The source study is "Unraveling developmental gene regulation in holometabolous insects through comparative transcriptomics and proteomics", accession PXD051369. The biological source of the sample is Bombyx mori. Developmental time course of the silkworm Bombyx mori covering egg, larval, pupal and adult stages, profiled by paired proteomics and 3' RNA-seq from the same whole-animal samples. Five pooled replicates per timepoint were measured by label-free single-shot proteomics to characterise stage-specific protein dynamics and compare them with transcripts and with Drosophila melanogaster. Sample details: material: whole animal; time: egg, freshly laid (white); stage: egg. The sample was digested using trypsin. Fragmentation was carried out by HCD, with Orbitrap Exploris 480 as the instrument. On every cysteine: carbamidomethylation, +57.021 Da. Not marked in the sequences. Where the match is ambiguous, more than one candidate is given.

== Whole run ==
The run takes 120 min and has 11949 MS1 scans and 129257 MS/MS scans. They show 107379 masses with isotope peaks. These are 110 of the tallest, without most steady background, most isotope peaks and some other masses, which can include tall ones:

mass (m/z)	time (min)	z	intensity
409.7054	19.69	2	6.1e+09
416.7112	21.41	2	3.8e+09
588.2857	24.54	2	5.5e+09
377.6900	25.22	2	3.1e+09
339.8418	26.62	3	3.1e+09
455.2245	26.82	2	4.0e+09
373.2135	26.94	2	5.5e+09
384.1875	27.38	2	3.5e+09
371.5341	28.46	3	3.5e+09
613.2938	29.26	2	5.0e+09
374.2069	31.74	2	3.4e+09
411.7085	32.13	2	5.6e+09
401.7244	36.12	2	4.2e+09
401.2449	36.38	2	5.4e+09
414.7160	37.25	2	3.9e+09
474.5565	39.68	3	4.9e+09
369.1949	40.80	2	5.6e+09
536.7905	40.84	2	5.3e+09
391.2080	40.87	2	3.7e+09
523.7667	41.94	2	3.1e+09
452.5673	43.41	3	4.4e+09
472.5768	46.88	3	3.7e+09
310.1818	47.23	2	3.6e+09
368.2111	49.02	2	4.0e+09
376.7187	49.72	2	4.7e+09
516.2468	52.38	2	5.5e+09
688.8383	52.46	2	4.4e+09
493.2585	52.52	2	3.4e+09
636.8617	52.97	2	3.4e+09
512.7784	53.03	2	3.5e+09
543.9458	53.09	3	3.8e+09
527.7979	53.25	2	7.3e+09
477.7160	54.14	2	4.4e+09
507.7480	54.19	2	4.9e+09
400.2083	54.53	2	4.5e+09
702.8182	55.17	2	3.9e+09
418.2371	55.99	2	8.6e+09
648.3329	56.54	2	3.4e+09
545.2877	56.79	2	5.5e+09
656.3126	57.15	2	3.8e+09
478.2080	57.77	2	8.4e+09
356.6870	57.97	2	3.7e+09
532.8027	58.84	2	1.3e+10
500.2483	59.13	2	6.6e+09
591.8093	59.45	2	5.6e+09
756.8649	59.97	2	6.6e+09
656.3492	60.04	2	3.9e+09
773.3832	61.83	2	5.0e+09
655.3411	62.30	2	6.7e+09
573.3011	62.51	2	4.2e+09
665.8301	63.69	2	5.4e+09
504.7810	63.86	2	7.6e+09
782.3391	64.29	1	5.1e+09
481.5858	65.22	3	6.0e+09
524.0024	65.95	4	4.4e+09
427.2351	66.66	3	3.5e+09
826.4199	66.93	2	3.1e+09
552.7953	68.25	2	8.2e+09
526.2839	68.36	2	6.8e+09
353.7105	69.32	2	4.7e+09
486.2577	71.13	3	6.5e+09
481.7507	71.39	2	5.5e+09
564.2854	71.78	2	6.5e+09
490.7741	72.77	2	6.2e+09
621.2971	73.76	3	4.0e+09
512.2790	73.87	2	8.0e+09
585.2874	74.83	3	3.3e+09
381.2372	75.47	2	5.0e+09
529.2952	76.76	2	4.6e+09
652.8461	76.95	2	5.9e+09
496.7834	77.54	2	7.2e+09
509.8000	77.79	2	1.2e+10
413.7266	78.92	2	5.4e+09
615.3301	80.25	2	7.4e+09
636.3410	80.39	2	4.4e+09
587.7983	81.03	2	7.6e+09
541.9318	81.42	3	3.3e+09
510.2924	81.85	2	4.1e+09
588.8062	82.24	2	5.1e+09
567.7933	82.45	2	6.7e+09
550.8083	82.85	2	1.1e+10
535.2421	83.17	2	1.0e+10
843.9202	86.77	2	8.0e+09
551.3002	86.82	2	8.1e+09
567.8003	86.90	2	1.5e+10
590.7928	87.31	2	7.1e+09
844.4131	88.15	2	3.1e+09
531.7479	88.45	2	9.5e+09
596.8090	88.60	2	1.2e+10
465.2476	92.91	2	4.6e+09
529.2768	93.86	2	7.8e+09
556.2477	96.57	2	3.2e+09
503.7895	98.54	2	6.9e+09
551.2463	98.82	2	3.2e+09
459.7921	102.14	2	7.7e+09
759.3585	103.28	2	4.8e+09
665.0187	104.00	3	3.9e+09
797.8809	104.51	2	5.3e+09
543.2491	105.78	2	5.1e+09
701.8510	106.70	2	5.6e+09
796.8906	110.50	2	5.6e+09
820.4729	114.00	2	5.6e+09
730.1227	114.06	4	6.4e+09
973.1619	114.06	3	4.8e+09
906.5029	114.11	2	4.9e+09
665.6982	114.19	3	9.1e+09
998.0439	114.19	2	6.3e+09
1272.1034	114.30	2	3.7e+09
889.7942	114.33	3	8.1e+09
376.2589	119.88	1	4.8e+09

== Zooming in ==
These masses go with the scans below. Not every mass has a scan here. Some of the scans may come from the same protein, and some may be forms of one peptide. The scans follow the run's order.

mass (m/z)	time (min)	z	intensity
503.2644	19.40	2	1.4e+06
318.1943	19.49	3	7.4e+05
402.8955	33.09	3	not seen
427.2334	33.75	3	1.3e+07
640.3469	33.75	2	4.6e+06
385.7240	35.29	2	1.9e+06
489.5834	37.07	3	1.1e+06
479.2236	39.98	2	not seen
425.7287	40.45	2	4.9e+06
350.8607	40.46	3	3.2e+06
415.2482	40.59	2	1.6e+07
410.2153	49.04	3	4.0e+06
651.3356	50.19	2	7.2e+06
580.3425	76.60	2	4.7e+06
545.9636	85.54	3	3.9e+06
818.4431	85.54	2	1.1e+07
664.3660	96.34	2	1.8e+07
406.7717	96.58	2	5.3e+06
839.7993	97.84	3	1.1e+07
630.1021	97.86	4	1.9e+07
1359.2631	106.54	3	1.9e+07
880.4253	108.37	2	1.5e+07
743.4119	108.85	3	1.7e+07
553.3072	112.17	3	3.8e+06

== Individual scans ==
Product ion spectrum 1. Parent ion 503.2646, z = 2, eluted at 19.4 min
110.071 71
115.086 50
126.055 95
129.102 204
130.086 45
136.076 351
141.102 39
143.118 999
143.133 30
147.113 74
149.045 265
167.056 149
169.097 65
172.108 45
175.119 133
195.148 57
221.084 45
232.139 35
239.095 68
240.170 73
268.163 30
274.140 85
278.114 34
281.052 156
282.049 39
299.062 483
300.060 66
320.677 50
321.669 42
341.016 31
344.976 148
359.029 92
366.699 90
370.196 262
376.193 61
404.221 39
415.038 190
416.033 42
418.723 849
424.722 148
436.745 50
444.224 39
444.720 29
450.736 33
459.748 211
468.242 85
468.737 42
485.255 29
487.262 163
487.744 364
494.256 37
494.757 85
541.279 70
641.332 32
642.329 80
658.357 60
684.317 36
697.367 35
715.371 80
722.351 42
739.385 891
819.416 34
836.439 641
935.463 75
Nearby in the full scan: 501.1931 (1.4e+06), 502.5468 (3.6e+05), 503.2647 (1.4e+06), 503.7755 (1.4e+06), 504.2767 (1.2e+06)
Putative IDs: unidentified

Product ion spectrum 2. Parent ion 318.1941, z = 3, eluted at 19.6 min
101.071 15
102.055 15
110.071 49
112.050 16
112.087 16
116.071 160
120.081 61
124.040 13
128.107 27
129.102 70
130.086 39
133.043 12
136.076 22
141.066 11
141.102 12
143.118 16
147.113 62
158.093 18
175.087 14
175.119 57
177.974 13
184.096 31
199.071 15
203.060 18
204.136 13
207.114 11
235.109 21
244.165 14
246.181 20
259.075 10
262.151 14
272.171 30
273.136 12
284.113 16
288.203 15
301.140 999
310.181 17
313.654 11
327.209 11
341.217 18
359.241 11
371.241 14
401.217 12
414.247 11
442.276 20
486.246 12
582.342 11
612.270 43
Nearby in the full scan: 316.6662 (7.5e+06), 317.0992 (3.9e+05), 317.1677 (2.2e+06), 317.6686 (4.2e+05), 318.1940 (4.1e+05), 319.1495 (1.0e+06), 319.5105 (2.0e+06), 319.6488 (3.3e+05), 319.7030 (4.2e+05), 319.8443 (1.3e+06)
Putative IDs:
1. RKEPAVPR | strong, 90%
Source protein: DNA replication licensing factor MCM7 (MCM7, Q60GE6)
Ion assignments:
* 102.06 = immonium E
* 112.09 = immonium R-NH3
* 158.09 = y1-NH3
* 175.12 = y1
* 272.17 = y2
* 371.24 = y3
* 414.25 = b3
* 442.28 = y4
* 582.34 = b5

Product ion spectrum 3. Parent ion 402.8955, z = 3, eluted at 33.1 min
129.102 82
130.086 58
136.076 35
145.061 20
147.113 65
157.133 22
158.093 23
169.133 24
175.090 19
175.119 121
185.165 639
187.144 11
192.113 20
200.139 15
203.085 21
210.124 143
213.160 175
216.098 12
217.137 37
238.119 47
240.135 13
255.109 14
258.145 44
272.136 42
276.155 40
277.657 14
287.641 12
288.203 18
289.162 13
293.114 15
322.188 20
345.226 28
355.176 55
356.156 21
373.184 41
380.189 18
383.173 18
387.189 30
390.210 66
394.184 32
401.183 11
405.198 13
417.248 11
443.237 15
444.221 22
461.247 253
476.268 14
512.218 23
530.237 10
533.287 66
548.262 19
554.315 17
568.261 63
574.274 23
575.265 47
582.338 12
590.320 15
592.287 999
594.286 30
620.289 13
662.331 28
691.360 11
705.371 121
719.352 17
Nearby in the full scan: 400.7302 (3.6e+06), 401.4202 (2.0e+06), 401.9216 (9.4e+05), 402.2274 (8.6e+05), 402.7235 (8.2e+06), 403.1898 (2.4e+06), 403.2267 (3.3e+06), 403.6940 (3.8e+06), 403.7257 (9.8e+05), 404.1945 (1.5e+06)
Putative IDs:
1. RSLPGAAHELR | moderate, 80%
2. PTLKAKYEEK | very weak, 10%
Source protein: Very long-chain specific acyl-CoA dehydrogenase, mitochondrial (A0A8R2LU12), if the peptide is right
Ion assignments (best match):
* 158.09 = y1-NH3
* 175.12 = y1
* 277.66 = y4^2
* 288.20 = y2
* 417.25 = y3
* 554.32 = y4
* 582.34 = b6

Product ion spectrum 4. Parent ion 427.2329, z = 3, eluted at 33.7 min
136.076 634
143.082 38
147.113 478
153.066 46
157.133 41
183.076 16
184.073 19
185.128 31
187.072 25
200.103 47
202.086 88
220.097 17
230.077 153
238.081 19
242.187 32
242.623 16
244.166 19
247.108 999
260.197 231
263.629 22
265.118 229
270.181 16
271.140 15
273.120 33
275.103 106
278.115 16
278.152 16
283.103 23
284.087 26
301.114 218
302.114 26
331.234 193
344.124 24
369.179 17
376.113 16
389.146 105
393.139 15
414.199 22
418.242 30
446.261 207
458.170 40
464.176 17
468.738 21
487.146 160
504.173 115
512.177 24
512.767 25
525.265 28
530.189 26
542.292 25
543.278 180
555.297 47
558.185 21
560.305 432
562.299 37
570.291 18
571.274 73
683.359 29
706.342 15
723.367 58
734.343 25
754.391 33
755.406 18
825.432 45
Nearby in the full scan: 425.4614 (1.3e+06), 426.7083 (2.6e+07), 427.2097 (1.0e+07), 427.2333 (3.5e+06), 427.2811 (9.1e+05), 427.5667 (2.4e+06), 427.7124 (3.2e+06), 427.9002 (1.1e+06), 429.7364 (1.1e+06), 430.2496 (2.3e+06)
Putative IDs:
1. AAIAQAAQHAATR | strong, 90%
Source protein: Very long-chain specific acyl-CoA dehydrogenase, mitochondrial (A0A8R2LU12)
Ion assignments:
* 143.08 = b2
* 278.15 = y5^2
* 418.24 = y4
* 468.74 = y9-NH3^2
* 512.77 = y10^2
* 555.30 = y5
* 560.31 = y11-H2O^2
* 683.36 = y6
* 754.39 = y7
* 825.43 = y8

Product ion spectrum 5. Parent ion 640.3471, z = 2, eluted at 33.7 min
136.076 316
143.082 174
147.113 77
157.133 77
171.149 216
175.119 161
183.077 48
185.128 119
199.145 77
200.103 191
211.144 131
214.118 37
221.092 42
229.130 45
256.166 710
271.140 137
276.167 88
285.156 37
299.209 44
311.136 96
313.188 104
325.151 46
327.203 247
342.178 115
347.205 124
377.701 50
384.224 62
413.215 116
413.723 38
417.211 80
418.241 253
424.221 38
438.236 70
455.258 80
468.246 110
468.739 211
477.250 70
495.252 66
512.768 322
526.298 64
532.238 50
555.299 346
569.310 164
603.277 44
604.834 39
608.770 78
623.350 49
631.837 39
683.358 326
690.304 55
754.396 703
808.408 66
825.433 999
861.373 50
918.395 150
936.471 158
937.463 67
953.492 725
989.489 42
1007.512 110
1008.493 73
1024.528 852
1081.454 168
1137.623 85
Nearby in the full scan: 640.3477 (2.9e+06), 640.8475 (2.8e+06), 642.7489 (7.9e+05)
Same neutral mass as scan 4, at another charge and at about the same time. Recurring here: scan 4's b2, y4, y5, y6, y7, y8 and y10^2.
Putative IDs:
1. AAIAQAAQHAATR | very strong, 99%
Source protein: Very long-chain specific acyl-CoA dehydrogenase, mitochondrial (A0A8R2LU12)
Ion assignments:
* 143.08 = b2
* 157.13 = int. AI-CO
* 175.12 = y1
* 185.13 = int. AI
* 200.10 = int. AQ
* 256.17 = b3
* 271.14 = int. AQA
* 276.17 = y2
* 299.21 = a4
* 313.19 = int. IAQ
* 327.20 = b4
* 342.18 = int. AQAA
* 347.21 = y3
* 377.70 = y7^2
* 384.22 = int. AIAQ
* 413.22 = y8^2
* 418.24 = y4
* 438.24 = b5-NH3
* 455.26 = b5
* 468.25 = y9-H2O^2
* 468.74 = y9-NH3^2
* 477.25 = y9^2
* 512.77 = y10^2
* 526.30 = b6
* 555.30 = y5
* 569.31 = y11^2
* 604.83 = y12^2
* 631.84 = precursor-NH3^2
* 683.36 = y6
* 754.40 = y7
* 808.41 = y8-NH3
* 825.43 = y8
* 936.47 = y9-NH3
* 953.49 = y9
* 1007.51 = y10-NH3
* 1024.53 = y10
* 1137.62 = y11

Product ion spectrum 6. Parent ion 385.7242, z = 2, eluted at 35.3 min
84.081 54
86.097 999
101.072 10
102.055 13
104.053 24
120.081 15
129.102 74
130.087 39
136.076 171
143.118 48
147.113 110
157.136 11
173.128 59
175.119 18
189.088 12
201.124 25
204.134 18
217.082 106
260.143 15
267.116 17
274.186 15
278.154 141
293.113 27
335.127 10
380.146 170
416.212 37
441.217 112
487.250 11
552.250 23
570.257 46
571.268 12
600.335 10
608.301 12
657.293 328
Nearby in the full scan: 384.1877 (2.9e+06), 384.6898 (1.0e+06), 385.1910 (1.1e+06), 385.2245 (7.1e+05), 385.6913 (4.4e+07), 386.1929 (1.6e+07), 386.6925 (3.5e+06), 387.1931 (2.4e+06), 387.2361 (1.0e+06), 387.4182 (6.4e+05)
Putative IDs:
1. AVLAPDGK | very strong, 98%
Source protein: Very long-chain specific acyl-CoA dehydrogenase, mitochondrial (A0A8R2LU12)
Ion assignments:
* 84.08 = immonium K-NH3
* 86.10 = immonium L/I
* 129.10 = y1-H2O
* 130.09 = y1-NH3
* 143.12 = a2
* 147.11 = y1
* 204.13 = y2
* 416.21 = y4
* 487.25 = y5
* 600.34 = y6

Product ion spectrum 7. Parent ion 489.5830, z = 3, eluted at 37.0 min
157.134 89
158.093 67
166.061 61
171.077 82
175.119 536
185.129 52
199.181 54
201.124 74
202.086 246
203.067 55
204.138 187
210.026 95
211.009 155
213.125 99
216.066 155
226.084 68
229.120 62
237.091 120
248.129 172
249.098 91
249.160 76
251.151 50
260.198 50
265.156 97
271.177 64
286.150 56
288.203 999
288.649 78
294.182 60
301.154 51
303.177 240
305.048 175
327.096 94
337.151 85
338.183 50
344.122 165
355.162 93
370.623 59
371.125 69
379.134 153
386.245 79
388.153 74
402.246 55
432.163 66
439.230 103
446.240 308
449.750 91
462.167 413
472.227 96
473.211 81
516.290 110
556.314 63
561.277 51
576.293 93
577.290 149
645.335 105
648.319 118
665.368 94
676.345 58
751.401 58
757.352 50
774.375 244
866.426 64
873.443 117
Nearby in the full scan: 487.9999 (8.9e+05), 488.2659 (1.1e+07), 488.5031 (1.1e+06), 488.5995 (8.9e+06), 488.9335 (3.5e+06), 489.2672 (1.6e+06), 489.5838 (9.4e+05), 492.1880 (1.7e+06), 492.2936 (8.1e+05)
Putative IDs:
1. QSLQHVEENVQR | very strong, 99%
Source protein: DNA replication licensing factor MCM7 (MCM7, Q60GE6)
Ion assignments:
* 158.09 = y1-NH3
* 175.12 = y1
* 286.15 = y2-NH3
* 288.65 = b5-H2O^2
* 303.18 = y2
* 338.18 = b6-H2O^2
* 402.25 = y3
* 439.23 = b4-H2O
* 516.29 = y4
* 576.29 = b5-H2O
* 645.34 = y5
* 676.35 = b6-NH3
* 757.35 = y6-NH3
* 774.38 = y6
* 873.44 = y7

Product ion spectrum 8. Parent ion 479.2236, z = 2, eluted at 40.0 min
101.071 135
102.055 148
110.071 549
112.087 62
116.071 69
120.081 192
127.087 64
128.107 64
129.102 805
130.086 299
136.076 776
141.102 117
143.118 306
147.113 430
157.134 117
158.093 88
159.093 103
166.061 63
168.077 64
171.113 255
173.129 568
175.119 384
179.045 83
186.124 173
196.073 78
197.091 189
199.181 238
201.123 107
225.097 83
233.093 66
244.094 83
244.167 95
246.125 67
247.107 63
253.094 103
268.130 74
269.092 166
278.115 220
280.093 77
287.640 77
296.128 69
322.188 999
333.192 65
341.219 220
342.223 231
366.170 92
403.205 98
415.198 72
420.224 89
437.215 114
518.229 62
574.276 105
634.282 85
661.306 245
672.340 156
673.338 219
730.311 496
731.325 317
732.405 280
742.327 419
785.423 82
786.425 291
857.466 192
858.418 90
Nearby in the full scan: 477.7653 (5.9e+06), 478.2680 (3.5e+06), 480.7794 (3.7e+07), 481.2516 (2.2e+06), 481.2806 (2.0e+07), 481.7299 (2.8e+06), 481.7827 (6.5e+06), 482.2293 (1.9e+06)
Putative IDs:
1. KDNYDFR | very weak, 35%
Source protein: Major facilitator superfamily (MFS) profile domain-containing protein (A0A8R1WPU9), if the peptide is right
Ion assignments:
* 112.09 = immonium R-NH3
* 120.08 = immonium F
* 136.08 = immonium Y
* 158.09 = y1-NH3
* 175.12 = y1
* 322.19 = y2
* 437.22 = y3

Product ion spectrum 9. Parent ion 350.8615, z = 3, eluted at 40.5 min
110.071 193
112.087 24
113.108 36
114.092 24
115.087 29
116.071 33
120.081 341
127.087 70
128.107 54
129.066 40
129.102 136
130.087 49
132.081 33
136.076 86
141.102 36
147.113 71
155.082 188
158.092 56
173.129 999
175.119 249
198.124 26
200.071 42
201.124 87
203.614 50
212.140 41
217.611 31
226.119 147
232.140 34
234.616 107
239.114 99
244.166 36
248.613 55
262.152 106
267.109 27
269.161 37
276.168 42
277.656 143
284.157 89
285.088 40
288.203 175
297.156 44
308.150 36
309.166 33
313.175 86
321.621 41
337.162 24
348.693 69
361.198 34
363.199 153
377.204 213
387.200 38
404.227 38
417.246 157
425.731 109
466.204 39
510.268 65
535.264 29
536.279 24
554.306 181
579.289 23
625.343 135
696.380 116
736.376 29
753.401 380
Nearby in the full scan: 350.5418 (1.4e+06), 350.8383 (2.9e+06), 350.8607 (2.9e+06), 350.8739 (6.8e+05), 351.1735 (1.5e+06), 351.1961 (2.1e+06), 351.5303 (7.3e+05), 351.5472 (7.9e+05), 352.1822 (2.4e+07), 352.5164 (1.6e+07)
Putative IDs:
1. SLPGAAHELR | very strong, 99%
Source protein: Very long-chain specific acyl-CoA dehydrogenase, mitochondrial (A0A8R2LU12)
Ion assignments:
* 110.07 = immonium H
* 112.09 = immonium R-NH3
* 127.09 = int. PG-CO
* 129.07 = int. GA
* 155.08 = int. PG
* 158.09 = y1-NH3
* 173.13 = a2
* 175.12 = y1
* 201.12 = b2
* 226.12 = int. PGA
* 239.11 = int. HE-CO
* 267.11 = int. HE
* 277.66 = y4^2
* 284.16 = y8^3
* 288.20 = y2
* 297.16 = int. PGAA
* 313.18 = y5^2
* 337.16 = int. GAAH
* 348.69 = y6^2
* 377.20 = y7^2
* 417.25 = y3
* 425.73 = y8^2
* 554.31 = y4
* 625.34 = y5
* 696.38 = y6
* 736.38 = y7-NH3
* 753.40 = y7

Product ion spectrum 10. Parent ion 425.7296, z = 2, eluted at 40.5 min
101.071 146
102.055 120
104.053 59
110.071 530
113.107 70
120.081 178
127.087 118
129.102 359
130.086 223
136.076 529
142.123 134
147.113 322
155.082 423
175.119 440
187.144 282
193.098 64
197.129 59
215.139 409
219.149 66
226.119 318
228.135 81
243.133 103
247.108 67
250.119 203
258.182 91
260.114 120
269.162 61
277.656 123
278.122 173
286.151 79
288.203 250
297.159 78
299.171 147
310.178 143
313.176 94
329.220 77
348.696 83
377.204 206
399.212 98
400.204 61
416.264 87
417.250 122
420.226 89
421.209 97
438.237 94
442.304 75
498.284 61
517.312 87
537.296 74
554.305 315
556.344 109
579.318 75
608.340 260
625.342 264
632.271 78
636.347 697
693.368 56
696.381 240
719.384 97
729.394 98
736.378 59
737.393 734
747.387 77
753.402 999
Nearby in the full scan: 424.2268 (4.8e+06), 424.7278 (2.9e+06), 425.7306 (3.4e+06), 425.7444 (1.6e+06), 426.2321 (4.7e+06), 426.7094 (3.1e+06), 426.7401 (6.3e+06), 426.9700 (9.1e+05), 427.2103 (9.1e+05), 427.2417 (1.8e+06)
Compared with scan 9, the neutral mass is about 200.12 Da lighter. The two peak together, so the shorter may have broken off the longer in the ion source. Recurring here: scan 9's y4, y4^2, y5, y5^2, y6, y6^2, y7 and y7^2.
Putative IDs:
1. PGAAHELR | very strong, 99%
Source protein: Very long-chain specific acyl-CoA dehydrogenase, mitochondrial (A0A8R2LU12)
Ion assignments:
* 102.06 = immonium E
* 110.07 = immonium H
* 127.09 = a2
* 155.08 = b2
* 175.12 = y1
* 226.12 = b3
* 269.16 = a4
* 277.66 = y4^2
* 288.20 = y2
* 297.16 = b4
* 313.18 = y5^2
* 348.70 = y6^2
* 377.20 = y7^2
* 417.25 = y3
* 554.31 = y4
* 625.34 = y5
* 696.38 = y6
* 736.38 = y7-NH3
* 753.40 = y7

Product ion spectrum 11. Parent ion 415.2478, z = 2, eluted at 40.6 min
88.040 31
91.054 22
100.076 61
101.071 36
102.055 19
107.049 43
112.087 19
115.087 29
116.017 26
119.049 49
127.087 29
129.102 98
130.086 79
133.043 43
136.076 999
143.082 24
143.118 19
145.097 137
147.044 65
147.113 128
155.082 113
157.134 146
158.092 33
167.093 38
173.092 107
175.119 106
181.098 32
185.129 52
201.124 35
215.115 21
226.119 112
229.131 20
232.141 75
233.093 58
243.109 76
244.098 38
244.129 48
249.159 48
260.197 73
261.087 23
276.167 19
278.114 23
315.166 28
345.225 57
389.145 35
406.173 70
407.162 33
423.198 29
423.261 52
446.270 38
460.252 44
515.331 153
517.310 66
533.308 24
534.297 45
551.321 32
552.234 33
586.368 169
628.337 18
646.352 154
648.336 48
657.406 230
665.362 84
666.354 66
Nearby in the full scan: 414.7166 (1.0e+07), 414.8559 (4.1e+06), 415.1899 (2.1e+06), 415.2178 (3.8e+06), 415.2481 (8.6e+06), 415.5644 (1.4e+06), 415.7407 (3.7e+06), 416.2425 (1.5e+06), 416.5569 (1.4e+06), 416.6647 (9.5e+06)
Putative IDs:
1. ATAAVGLAR | very strong, 99%
Source protein: Very long-chain specific acyl-CoA dehydrogenase, mitochondrial (A0A8R2LU12)
Ion assignments:
* 112.09 = immonium R-NH3
* 145.10 = a2
* 155.08 = b2-H2O
* 158.09 = y1-NH3
* 173.09 = b2
* 175.12 = y1
* 226.12 = b3-H2O
* 229.13 = y2-NH3
* 244.13 = b3
* 315.17 = b4
* 515.33 = y5
* 586.37 = y6
* 657.41 = y7

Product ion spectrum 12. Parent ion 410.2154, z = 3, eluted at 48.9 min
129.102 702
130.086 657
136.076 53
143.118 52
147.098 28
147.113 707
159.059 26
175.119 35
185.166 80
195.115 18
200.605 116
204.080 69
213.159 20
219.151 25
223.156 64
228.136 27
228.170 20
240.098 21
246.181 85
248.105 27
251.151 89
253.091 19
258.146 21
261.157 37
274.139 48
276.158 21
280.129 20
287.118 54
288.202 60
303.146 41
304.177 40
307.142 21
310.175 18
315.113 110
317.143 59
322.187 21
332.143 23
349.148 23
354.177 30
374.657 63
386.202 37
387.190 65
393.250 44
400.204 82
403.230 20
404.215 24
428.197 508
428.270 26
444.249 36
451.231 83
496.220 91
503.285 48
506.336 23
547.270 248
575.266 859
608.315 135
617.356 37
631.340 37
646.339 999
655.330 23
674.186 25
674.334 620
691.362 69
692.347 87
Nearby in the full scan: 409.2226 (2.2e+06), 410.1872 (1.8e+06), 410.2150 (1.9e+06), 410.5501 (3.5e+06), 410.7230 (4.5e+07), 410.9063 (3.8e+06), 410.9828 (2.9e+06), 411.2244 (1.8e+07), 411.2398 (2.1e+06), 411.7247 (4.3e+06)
Putative IDs:
1. HLAEFGAVQEK | very strong, 99%
Source protein: Very long-chain specific acyl-CoA dehydrogenase, mitochondrial (A0A8R2LU12)
Ion assignments:
* 129.10 = y1-H2O
* 130.09 = y1-NH3
* 147.11 = y1
* 223.16 = a2
* 228.14 = int. GAV
* 251.15 = b2
* 258.15 = y2-H2O
* 276.16 = y2
* 304.18 = b3-H2O
* 322.19 = b3
* 386.20 = y3-H2O
* 387.19 = y3-NH3
* 404.22 = y3
* 451.23 = b4
* 503.29 = y4
* 631.34 = y6
* 655.33 = b6

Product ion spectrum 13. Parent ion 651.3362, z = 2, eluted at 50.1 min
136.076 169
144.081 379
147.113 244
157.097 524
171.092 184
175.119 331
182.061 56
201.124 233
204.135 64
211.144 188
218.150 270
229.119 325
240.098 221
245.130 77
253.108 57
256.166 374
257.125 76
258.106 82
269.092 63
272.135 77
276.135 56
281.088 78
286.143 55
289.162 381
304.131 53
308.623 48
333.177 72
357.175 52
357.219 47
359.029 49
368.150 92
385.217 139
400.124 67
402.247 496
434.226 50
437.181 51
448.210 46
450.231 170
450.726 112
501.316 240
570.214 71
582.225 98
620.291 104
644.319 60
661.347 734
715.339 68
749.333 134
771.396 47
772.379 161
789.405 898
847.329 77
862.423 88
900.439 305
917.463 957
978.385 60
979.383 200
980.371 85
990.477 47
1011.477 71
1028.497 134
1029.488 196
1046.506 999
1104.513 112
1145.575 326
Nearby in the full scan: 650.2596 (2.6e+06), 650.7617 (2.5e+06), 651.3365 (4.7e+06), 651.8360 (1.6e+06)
Putative IDs:
1. GVVEQQCVLNR | very strong, 99%
Source protein: Very long-chain specific acyl-CoA dehydrogenase, mitochondrial (A0A8R2LU12)
Ion assignments:
* 157.10 = b2
* 175.12 = y1
* 201.12 = int. VE-CO
* 229.12 = int. VE
* 256.17 = b3
* 257.13 = int. QQ
* 272.14 = y2-NH3
* 289.16 = y2
* 357.18 = int. VEQ
* 385.22 = y3-NH3
* 402.25 = y3
* 450.73 = y7-NH3^2
* 501.32 = y4
* 644.32 = y5-NH3
* 661.35 = y5
* 772.38 = y6-NH3
* 789.41 = y6
* 917.46 = y7
* 1028.50 = y8-H2O
* 1029.49 = y8-NH3
* 1046.51 = y8
* 1145.58 = y9

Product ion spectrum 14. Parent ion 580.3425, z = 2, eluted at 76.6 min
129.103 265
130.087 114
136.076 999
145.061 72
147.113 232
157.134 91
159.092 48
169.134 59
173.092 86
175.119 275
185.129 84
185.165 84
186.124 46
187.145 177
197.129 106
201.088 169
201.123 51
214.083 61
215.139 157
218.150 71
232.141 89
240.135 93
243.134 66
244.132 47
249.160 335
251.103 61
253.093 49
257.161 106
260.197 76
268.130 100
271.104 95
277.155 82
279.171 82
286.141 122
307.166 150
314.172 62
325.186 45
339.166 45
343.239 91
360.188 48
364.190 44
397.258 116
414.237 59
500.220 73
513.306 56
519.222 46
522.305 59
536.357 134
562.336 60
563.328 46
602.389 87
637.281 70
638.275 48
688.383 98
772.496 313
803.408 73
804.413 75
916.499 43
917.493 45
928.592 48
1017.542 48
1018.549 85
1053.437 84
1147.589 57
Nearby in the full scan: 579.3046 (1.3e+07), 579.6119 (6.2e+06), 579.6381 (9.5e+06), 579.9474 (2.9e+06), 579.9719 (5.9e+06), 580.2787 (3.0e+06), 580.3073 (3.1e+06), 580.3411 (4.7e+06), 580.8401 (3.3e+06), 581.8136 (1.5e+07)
Putative IDs:
1. GSSGVGLTAAVLK | strong, 90%
Source protein: DNA replication licensing factor MCM7 (MCM7, Q60GE6)
Ion assignments:
* 129.10 = y1-H2O
* 130.09 = y1-NH3
* 145.06 = b2
* 147.11 = y1
* 214.08 = b3-H2O
* 260.20 = y2
* 271.10 = b4-H2O
* 602.39 = y6
* 772.50 = y8
* 928.59 = y10
Likely interfering peptide: YLAELETLDCGKPVK/3 at m/z 579.30, with b2 277.16, y6 688.38, y7 803.41, y8 916.50, y9 1017.54

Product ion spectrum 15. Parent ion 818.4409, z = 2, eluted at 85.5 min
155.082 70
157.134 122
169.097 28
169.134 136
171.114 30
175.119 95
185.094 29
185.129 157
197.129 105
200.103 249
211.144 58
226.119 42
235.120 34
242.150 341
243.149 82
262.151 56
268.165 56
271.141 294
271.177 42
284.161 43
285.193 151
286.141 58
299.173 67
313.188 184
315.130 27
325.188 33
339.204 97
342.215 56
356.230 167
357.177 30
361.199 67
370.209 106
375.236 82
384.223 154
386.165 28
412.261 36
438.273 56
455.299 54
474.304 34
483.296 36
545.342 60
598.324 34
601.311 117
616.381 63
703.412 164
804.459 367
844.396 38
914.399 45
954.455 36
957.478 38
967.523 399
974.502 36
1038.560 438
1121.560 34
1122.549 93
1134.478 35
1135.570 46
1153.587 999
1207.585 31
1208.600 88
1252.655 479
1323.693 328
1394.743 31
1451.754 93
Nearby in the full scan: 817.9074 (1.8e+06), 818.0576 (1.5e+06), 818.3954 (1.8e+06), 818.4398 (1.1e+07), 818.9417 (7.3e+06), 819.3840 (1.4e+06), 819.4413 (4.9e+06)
Putative IDs:
1. LAGAAVDAYTSAAVLSR | very strong, 99%
Source protein: Very long-chain specific acyl-CoA dehydrogenase, mitochondrial (A0A8R2LU12)
Ion assignments:
* 157.13 = a2
* 171.11 = int. AV
* 175.12 = y1
* 185.13 = b2
* 200.10 = int. AGA
* 242.15 = b3
* 262.15 = y2
* 271.14 = int. AGAA
* 285.19 = a4
* 286.14 = int. AVD
* 299.17 = int. GAAV
* 313.19 = b4
* 356.23 = a5
* 357.18 = int. AAVD
* 375.24 = y3
* 384.22 = b5
* 455.30 = a6
* 474.30 = y4
* 483.30 = b6
* 545.34 = y5
* 598.32 = b7
* 616.38 = y6
* 703.41 = y7
* 804.46 = y8
* 967.52 = y9
* 1038.56 = y10
* 1135.57 = y11-H2O
* 1153.59 = y11
* 1252.66 = y12
* 1323.69 = y13
* 1394.74 = y14
* 1451.75 = y15

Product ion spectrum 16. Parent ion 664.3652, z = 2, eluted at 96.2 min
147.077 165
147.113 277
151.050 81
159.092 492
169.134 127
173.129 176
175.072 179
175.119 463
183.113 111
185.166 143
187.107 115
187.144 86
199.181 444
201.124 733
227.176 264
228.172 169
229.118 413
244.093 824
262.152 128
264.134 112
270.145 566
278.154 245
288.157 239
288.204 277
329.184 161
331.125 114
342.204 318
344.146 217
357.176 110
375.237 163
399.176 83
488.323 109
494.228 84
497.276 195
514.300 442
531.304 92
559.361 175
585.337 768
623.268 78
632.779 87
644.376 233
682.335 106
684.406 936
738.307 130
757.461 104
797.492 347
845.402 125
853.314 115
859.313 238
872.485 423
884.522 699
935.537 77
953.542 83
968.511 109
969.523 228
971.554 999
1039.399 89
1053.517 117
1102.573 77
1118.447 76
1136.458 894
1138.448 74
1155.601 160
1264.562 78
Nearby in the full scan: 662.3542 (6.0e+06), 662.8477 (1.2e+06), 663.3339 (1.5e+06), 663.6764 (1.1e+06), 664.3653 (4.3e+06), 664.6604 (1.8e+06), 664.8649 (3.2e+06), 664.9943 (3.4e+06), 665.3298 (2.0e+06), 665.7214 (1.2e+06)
Putative IDs:
1. GADLSSLVAPELR | very strong, 99%
Source protein: Very long-chain specific acyl-CoA dehydrogenase, mitochondrial (A0A8R2LU12)
Ion assignments:
* 175.12 = y1
* 244.09 = b3
* 288.20 = y2
* 329.18 = a4
* 357.18 = b4
* 497.28 = y4-NH3
* 514.30 = y4
* 585.34 = y5
* 684.41 = y6
* 797.49 = y7
* 884.52 = y8
* 953.54 = y9-H2O
* 971.55 = y9
Likely interfering peptide: SSILLDVKPWDDETDMK/3 at m/z 664.66, with y1 147.11, b2 175.07, y2 278.15, b3 288.16, y4 494.23, y5 623.27, y9 1136.46, y10 1264.56

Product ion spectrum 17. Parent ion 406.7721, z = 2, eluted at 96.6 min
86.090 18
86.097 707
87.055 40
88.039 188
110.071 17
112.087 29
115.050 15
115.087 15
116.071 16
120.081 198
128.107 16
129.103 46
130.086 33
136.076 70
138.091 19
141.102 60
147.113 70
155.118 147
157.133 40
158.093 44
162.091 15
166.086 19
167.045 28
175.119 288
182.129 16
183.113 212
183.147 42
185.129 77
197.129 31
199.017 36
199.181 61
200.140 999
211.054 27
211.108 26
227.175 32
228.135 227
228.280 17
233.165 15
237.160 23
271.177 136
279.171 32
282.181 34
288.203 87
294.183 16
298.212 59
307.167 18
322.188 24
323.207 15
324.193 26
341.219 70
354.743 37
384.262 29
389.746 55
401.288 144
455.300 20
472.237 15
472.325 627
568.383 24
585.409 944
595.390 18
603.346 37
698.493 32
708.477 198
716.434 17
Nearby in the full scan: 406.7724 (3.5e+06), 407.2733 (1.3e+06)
Putative IDs:
1. NLLAILR | very strong, 99%
Source protein: DNA replication licensing factor MCM7 (MCM7, Q60GE6)
Ion assignments:
* 86.10 = immonium L/I
* 87.06 = a1
* 112.09 = immonium R-NH3
* 157.13 = int. LA-CO
* 158.09 = y1-NH3
* 175.12 = y1
* 185.13 = int. LA
* 199.18 = int. LL-CO
* 200.14 = a2
* 211.11 = b2-NH3
* 227.18 = int. LL
* 228.14 = b2
* 271.18 = y2-NH3
* 288.20 = y2
* 298.21 = int. LLA
* 323.21 = b3-H2O
* 324.19 = b3-NH3
* 341.22 = b3
* 384.26 = y3-NH3
* 401.29 = y3
* 455.30 = y4-NH3
* 472.33 = y4
* 568.38 = y5-NH3
* 585.41 = y5
* 698.49 = y6

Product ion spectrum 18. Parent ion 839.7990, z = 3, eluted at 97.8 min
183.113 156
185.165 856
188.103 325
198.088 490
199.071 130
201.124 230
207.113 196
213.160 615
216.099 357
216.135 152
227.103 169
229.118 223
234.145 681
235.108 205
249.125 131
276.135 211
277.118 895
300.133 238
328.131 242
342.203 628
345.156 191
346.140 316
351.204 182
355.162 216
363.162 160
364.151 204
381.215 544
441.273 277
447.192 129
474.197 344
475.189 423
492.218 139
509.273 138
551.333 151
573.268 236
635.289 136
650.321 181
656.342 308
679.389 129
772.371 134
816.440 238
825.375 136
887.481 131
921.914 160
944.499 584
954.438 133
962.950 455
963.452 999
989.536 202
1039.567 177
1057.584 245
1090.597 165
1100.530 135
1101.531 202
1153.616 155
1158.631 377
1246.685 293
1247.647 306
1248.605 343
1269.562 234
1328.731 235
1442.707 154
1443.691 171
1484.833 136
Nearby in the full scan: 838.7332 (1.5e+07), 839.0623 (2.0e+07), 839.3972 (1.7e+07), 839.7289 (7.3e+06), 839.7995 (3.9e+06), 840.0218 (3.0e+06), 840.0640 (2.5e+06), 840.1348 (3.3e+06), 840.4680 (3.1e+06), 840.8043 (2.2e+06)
Putative IDs:
1. LVEVVGAHDLGVGITLGAHQSIGFK | very strong, 99%
Source protein: Very long-chain specific acyl-CoA dehydrogenase, mitochondrial (A0A8R2LU12)
Ion assignments:
* 185.17 = a2
* 213.16 = b2
* 342.20 = b3
* 351.20 = y3
* 441.27 = b4
* 679.39 = y6
* 816.44 = y7
* 887.48 = y8
* 944.50 = y9
* 989.54 = y20^2
* 1039.57 = y10-H2O
* 1057.58 = y10
* 1090.60 = b11
* 1158.63 = y11
* 1246.69 = b13
* 1328.73 = y13
* 1484.83 = y15

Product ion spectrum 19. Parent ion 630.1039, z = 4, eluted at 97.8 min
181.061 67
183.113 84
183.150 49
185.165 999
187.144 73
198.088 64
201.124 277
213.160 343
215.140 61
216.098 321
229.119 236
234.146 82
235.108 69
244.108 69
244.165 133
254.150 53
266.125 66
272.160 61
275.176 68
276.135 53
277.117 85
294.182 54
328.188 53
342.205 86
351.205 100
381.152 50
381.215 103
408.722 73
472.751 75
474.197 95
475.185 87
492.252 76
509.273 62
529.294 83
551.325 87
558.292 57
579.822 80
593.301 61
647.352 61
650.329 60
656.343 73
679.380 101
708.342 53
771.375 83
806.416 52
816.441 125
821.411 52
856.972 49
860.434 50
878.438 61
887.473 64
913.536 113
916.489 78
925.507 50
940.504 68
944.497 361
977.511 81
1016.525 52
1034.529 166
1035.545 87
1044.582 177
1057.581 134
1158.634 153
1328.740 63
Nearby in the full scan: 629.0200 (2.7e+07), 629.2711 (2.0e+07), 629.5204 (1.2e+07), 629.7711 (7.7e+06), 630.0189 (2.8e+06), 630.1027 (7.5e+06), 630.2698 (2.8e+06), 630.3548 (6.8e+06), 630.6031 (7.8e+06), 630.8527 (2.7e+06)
Same neutral mass as scan 18, in a different charge state and at about the same time. Recurring here: scan 18's y3, y6, y7, y8, y9, y10, y11 and y13.
Putative IDs:
1. LVEVVGAHDLGVGITLGAHQSIGFK | very strong, 99%
Source protein: Very long-chain specific acyl-CoA dehydrogenase, mitochondrial (A0A8R2LU12)
Ion assignments:
* 183.11 = int. SI-H2O
* 185.17 = a2
* 187.14 = int. IT-CO
* 198.09 = int. QS-H2O
* 201.12 = int. SI
* 213.16 = b2
* 215.14 = int. IT
* 216.10 = int. QS
* 229.12 = int. VE
* 254.15 = int. GIT-H2O
* 266.13 = int. HQ
* 272.16 = int. GIT
* 294.18 = y2
* 328.19 = int. VEV
* 342.21 = b3
* 351.21 = y3
* 381.15 = int. GAHD
* 408.72 = y7^2
* 472.75 = y9^2
* 529.29 = y10^2
* 551.33 = y5
* 579.82 = y11^2
* 679.38 = y6
* 816.44 = y7
* 856.97 = y17^2
* 887.47 = y8
* 916.49 = y18-H2O^2
* 925.51 = y18^2
* 944.50 = y9
* 1057.58 = y10
* 1158.63 = y11
* 1328.74 = y13

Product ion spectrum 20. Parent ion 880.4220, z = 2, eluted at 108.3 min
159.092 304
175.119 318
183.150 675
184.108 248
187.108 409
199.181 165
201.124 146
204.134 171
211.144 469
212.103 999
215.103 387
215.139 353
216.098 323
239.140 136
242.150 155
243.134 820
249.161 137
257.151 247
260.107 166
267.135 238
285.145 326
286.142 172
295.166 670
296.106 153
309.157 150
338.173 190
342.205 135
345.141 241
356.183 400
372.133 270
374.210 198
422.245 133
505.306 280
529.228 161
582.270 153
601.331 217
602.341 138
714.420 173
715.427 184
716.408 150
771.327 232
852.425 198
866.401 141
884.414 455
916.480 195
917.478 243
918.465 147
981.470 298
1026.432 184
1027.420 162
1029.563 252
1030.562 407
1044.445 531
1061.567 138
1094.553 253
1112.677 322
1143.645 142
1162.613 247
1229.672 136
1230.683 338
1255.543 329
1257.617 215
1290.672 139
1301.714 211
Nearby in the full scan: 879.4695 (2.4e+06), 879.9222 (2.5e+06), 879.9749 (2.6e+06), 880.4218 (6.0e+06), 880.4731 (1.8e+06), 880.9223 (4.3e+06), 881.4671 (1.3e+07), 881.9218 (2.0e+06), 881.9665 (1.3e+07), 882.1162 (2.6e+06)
Putative IDs:
1. DVADQGGQLCPNPLYL | very strong, 99%
Source protein: Very long-chain specific acyl-CoA dehydrogenase, mitochondrial (A0A8R2LU12)
Ion assignments:
* 187.11 = a2
* 215.10 = b2
* 286.14 = b3
* 295.17 = y2
* 309.16 = int. PNP
* 372.13 = int. CPN
* 374.21 = int. PLY
* 422.25 = int. PNPL
* 505.31 = y4
* 529.23 = b5
* 716.41 = y6
* 771.33 = b8
* 866.40 = b9-H2O
* 884.41 = b9
* 1026.43 = b10-H2O
* 1027.42 = b10-NH3
* 1044.45 = b10
* 1255.54 = b12

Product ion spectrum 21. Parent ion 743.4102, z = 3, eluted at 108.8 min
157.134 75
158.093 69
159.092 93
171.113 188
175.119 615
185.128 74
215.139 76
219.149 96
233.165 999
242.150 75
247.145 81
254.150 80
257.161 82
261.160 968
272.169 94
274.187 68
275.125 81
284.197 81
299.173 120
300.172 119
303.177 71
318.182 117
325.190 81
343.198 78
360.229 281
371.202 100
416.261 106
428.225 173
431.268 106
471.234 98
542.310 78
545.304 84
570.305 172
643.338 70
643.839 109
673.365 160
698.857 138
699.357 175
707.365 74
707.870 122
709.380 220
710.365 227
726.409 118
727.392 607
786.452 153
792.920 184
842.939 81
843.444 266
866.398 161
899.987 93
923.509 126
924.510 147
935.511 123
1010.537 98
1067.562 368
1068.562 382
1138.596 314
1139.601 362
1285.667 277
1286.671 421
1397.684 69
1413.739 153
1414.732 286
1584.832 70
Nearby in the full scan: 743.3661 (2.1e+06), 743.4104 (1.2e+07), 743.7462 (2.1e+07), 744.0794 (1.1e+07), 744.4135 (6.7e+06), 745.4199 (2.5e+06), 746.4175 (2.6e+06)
Putative IDs:
1. LFVALTGIQFAGSHLQELQR | very strong, 99%
Source protein: Very long-chain specific acyl-CoA dehydrogenase, mitochondrial (A0A8R2LU12)
Ion assignments:
* 157.13 = int. AL-CO
* 158.09 = y1-NH3
* 171.11 = int. VA
* 175.12 = y1
* 185.13 = int. AL
* 215.14 = int. LT
* 219.15 = int. FV-CO
* 233.17 = a2
* 242.15 = int. IQ
* 247.15 = int. FV
* 261.16 = b2
* 284.20 = int. VAL
* 299.17 = int. GIQ
* 303.18 = y2
* 318.18 = int. FVA
* 343.20 = int. ALTG
* 360.23 = b3
* 416.26 = y3
* 431.27 = b4
* 545.30 = y4
* 643.34 = y11^2
* 643.84 = y11^2+i
* 673.37 = y5
* 698.86 = y12-NH3^2
* 699.36 = y12-NH3^2+i
* 707.37 = y12^2
* 707.87 = y12^2+i
* 786.45 = y6
* 842.94 = y15^2
* 923.51 = y7
* 924.51 = y7+i
* 1010.54 = y8
* 1067.56 = y9
* 1068.56 = y9+i
* 1138.60 = y10
* 1139.60 = y10+i
* 1285.67 = y11
* 1286.67 = y11+i
* 1413.74 = y12

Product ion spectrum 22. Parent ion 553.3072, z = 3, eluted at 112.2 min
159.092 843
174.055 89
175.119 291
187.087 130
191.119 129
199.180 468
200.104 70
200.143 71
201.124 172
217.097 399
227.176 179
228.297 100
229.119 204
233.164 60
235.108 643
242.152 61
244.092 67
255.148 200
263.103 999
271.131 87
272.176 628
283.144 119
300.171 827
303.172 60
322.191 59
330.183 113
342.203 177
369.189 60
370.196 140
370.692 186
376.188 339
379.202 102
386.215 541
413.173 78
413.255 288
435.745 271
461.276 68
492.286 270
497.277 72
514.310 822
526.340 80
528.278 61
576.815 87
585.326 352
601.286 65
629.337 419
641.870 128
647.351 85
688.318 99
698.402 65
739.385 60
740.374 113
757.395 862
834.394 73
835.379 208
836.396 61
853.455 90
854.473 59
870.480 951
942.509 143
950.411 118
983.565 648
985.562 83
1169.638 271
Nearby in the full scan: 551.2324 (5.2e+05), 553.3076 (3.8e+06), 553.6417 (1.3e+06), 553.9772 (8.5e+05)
Putative IDs:
1. FDLLWLIQDKPNR | very strong, 99%
Source protein: DNA replication licensing factor MCM7 (MCM7, Q60GE6)
Ion assignments:
* 159.09 = immonium W
* 175.12 = y1
* 199.18 = int. LL-CO
* 201.12 = int. DL-CO
* 227.18 = int. LL
* 229.12 = int. DL
* 235.11 = a2
* 242.15 = int. IQ
* 244.09 = int. QD
* 263.10 = b2
* 272.18 = int. LW-CO
* 300.17 = int. LW
* 342.20 = int. DLL
* 369.19 = y3-NH3
* 370.20 = y6-H2O^2
* 370.69 = y6-NH3^2
* 376.19 = b3
* 379.20 = y6^2
* 386.22 = y3
* 413.26 = int. LLW
* 435.75 = y7^2
* 492.29 = y8^2
* 514.31 = y4
* 526.34 = int. LLWL
* 576.82 = y9-NH3^2
* 585.33 = y9^2
* 629.34 = y5
* 641.87 = y10^2
* 739.39 = y6-H2O
* 740.37 = y6-NH3
* 757.40 = y6
* 853.46 = y7-NH3
* 870.48 = y7
* 983.57 = y8
* 1169.64 = y9

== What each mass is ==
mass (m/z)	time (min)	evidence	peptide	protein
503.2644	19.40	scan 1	unknown	-
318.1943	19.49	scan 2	RKEPAVPR	MCM7
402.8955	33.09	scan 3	RSLPGAAHELR (uncertain)	Very long-chain specific acyl-CoA dehydrogenase, mitochondrial (A0A8R2LU12), if the peptide is right
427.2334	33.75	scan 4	AAIAQAAQHAATR	Very long-chain specific acyl-CoA dehydrogenase, mitochondrial (A0A8R2LU12)
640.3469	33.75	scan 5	AAIAQAAQHAATR	Very long-chain specific acyl-CoA dehydrogenase, mitochondrial (A0A8R2LU12)
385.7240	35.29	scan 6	AVLAPDGK	Very long-chain specific acyl-CoA dehydrogenase, mitochondrial (A0A8R2LU12)
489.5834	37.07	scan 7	QSLQHVEENVQR	MCM7
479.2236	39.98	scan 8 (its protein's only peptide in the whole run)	KDNYDFR (only a guess)	Major facilitator superfamily (MFS) profile domain-containing protein (A0A8R1WPU9), if the peptide is right (rests on one peptide)
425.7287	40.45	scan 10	PGAAHELR	Very long-chain specific acyl-CoA dehydrogenase, mitochondrial (A0A8R2LU12)
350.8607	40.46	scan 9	SLPGAAHELR	Very long-chain specific acyl-CoA dehydrogenase, mitochondrial (A0A8R2LU12)
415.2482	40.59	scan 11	ATAAVGLAR	Very long-chain specific acyl-CoA dehydrogenase, mitochondrial (A0A8R2LU12)
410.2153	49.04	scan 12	HLAEFGAVQEK	Very long-chain specific acyl-CoA dehydrogenase, mitochondrial (A0A8R2LU12)
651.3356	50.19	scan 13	GVVEQQCVLNR	Very long-chain specific acyl-CoA dehydrogenase, mitochondrial (A0A8R2LU12)
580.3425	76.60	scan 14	GSSGVGLTAAVLK	MCM7
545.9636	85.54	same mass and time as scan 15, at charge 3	LAGAAVDAYTSAAVLSR	Very long-chain specific acyl-CoA dehydrogenase, mitochondrial (A0A8R2LU12)
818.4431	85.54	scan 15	LAGAAVDAYTSAAVLSR	Very long-chain specific acyl-CoA dehydrogenase, mitochondrial (A0A8R2LU12)
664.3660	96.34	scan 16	GADLSSLVAPELR	Very long-chain specific acyl-CoA dehydrogenase, mitochondrial (A0A8R2LU12)
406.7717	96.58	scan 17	NLLAILR	MCM7
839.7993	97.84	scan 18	LVEVVGAHDLGVGITLGAHQSIGFK	Very long-chain specific acyl-CoA dehydrogenase, mitochondrial (A0A8R2LU12)
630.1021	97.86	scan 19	LVEVVGAHDLGVGITLGAHQSIGFK	Very long-chain specific acyl-CoA dehydrogenase, mitochondrial (A0A8R2LU12)
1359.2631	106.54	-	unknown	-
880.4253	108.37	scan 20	DVADQGGQLCPNPLYL	Very long-chain specific acyl-CoA dehydrogenase, mitochondrial (A0A8R2LU12)
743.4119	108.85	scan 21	LFVALTGIQFAGSHLQELQR	Very long-chain specific acyl-CoA dehydrogenase, mitochondrial (A0A8R2LU12)
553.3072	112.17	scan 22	FDLLWLIQDKPNR	MCM7

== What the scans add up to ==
- Scans 2, 7, 14, 17 and 22: 5 peptides of DNA replication licensing factor MCM7 (MCM7, Q60GE6). These scans cover residues 408-420, 515-527, 568-575, 605-611 and 642-653 of its 719 residues.
- Scans 4, 5, 6, 9, 10, 11, 12, 13, 15, 16, 18, 19, 20 and 21: 12 peptides of Very long-chain specific acyl-CoA dehydrogenase, mitochondrial (A0A8R2LU12). These scans cover residues 137-161, 205-212, 325-337, 343-353, 441-460, 480-501, 528-555, 563-572 and 610-625 of its 625 residues. Scan 3 may belong here too.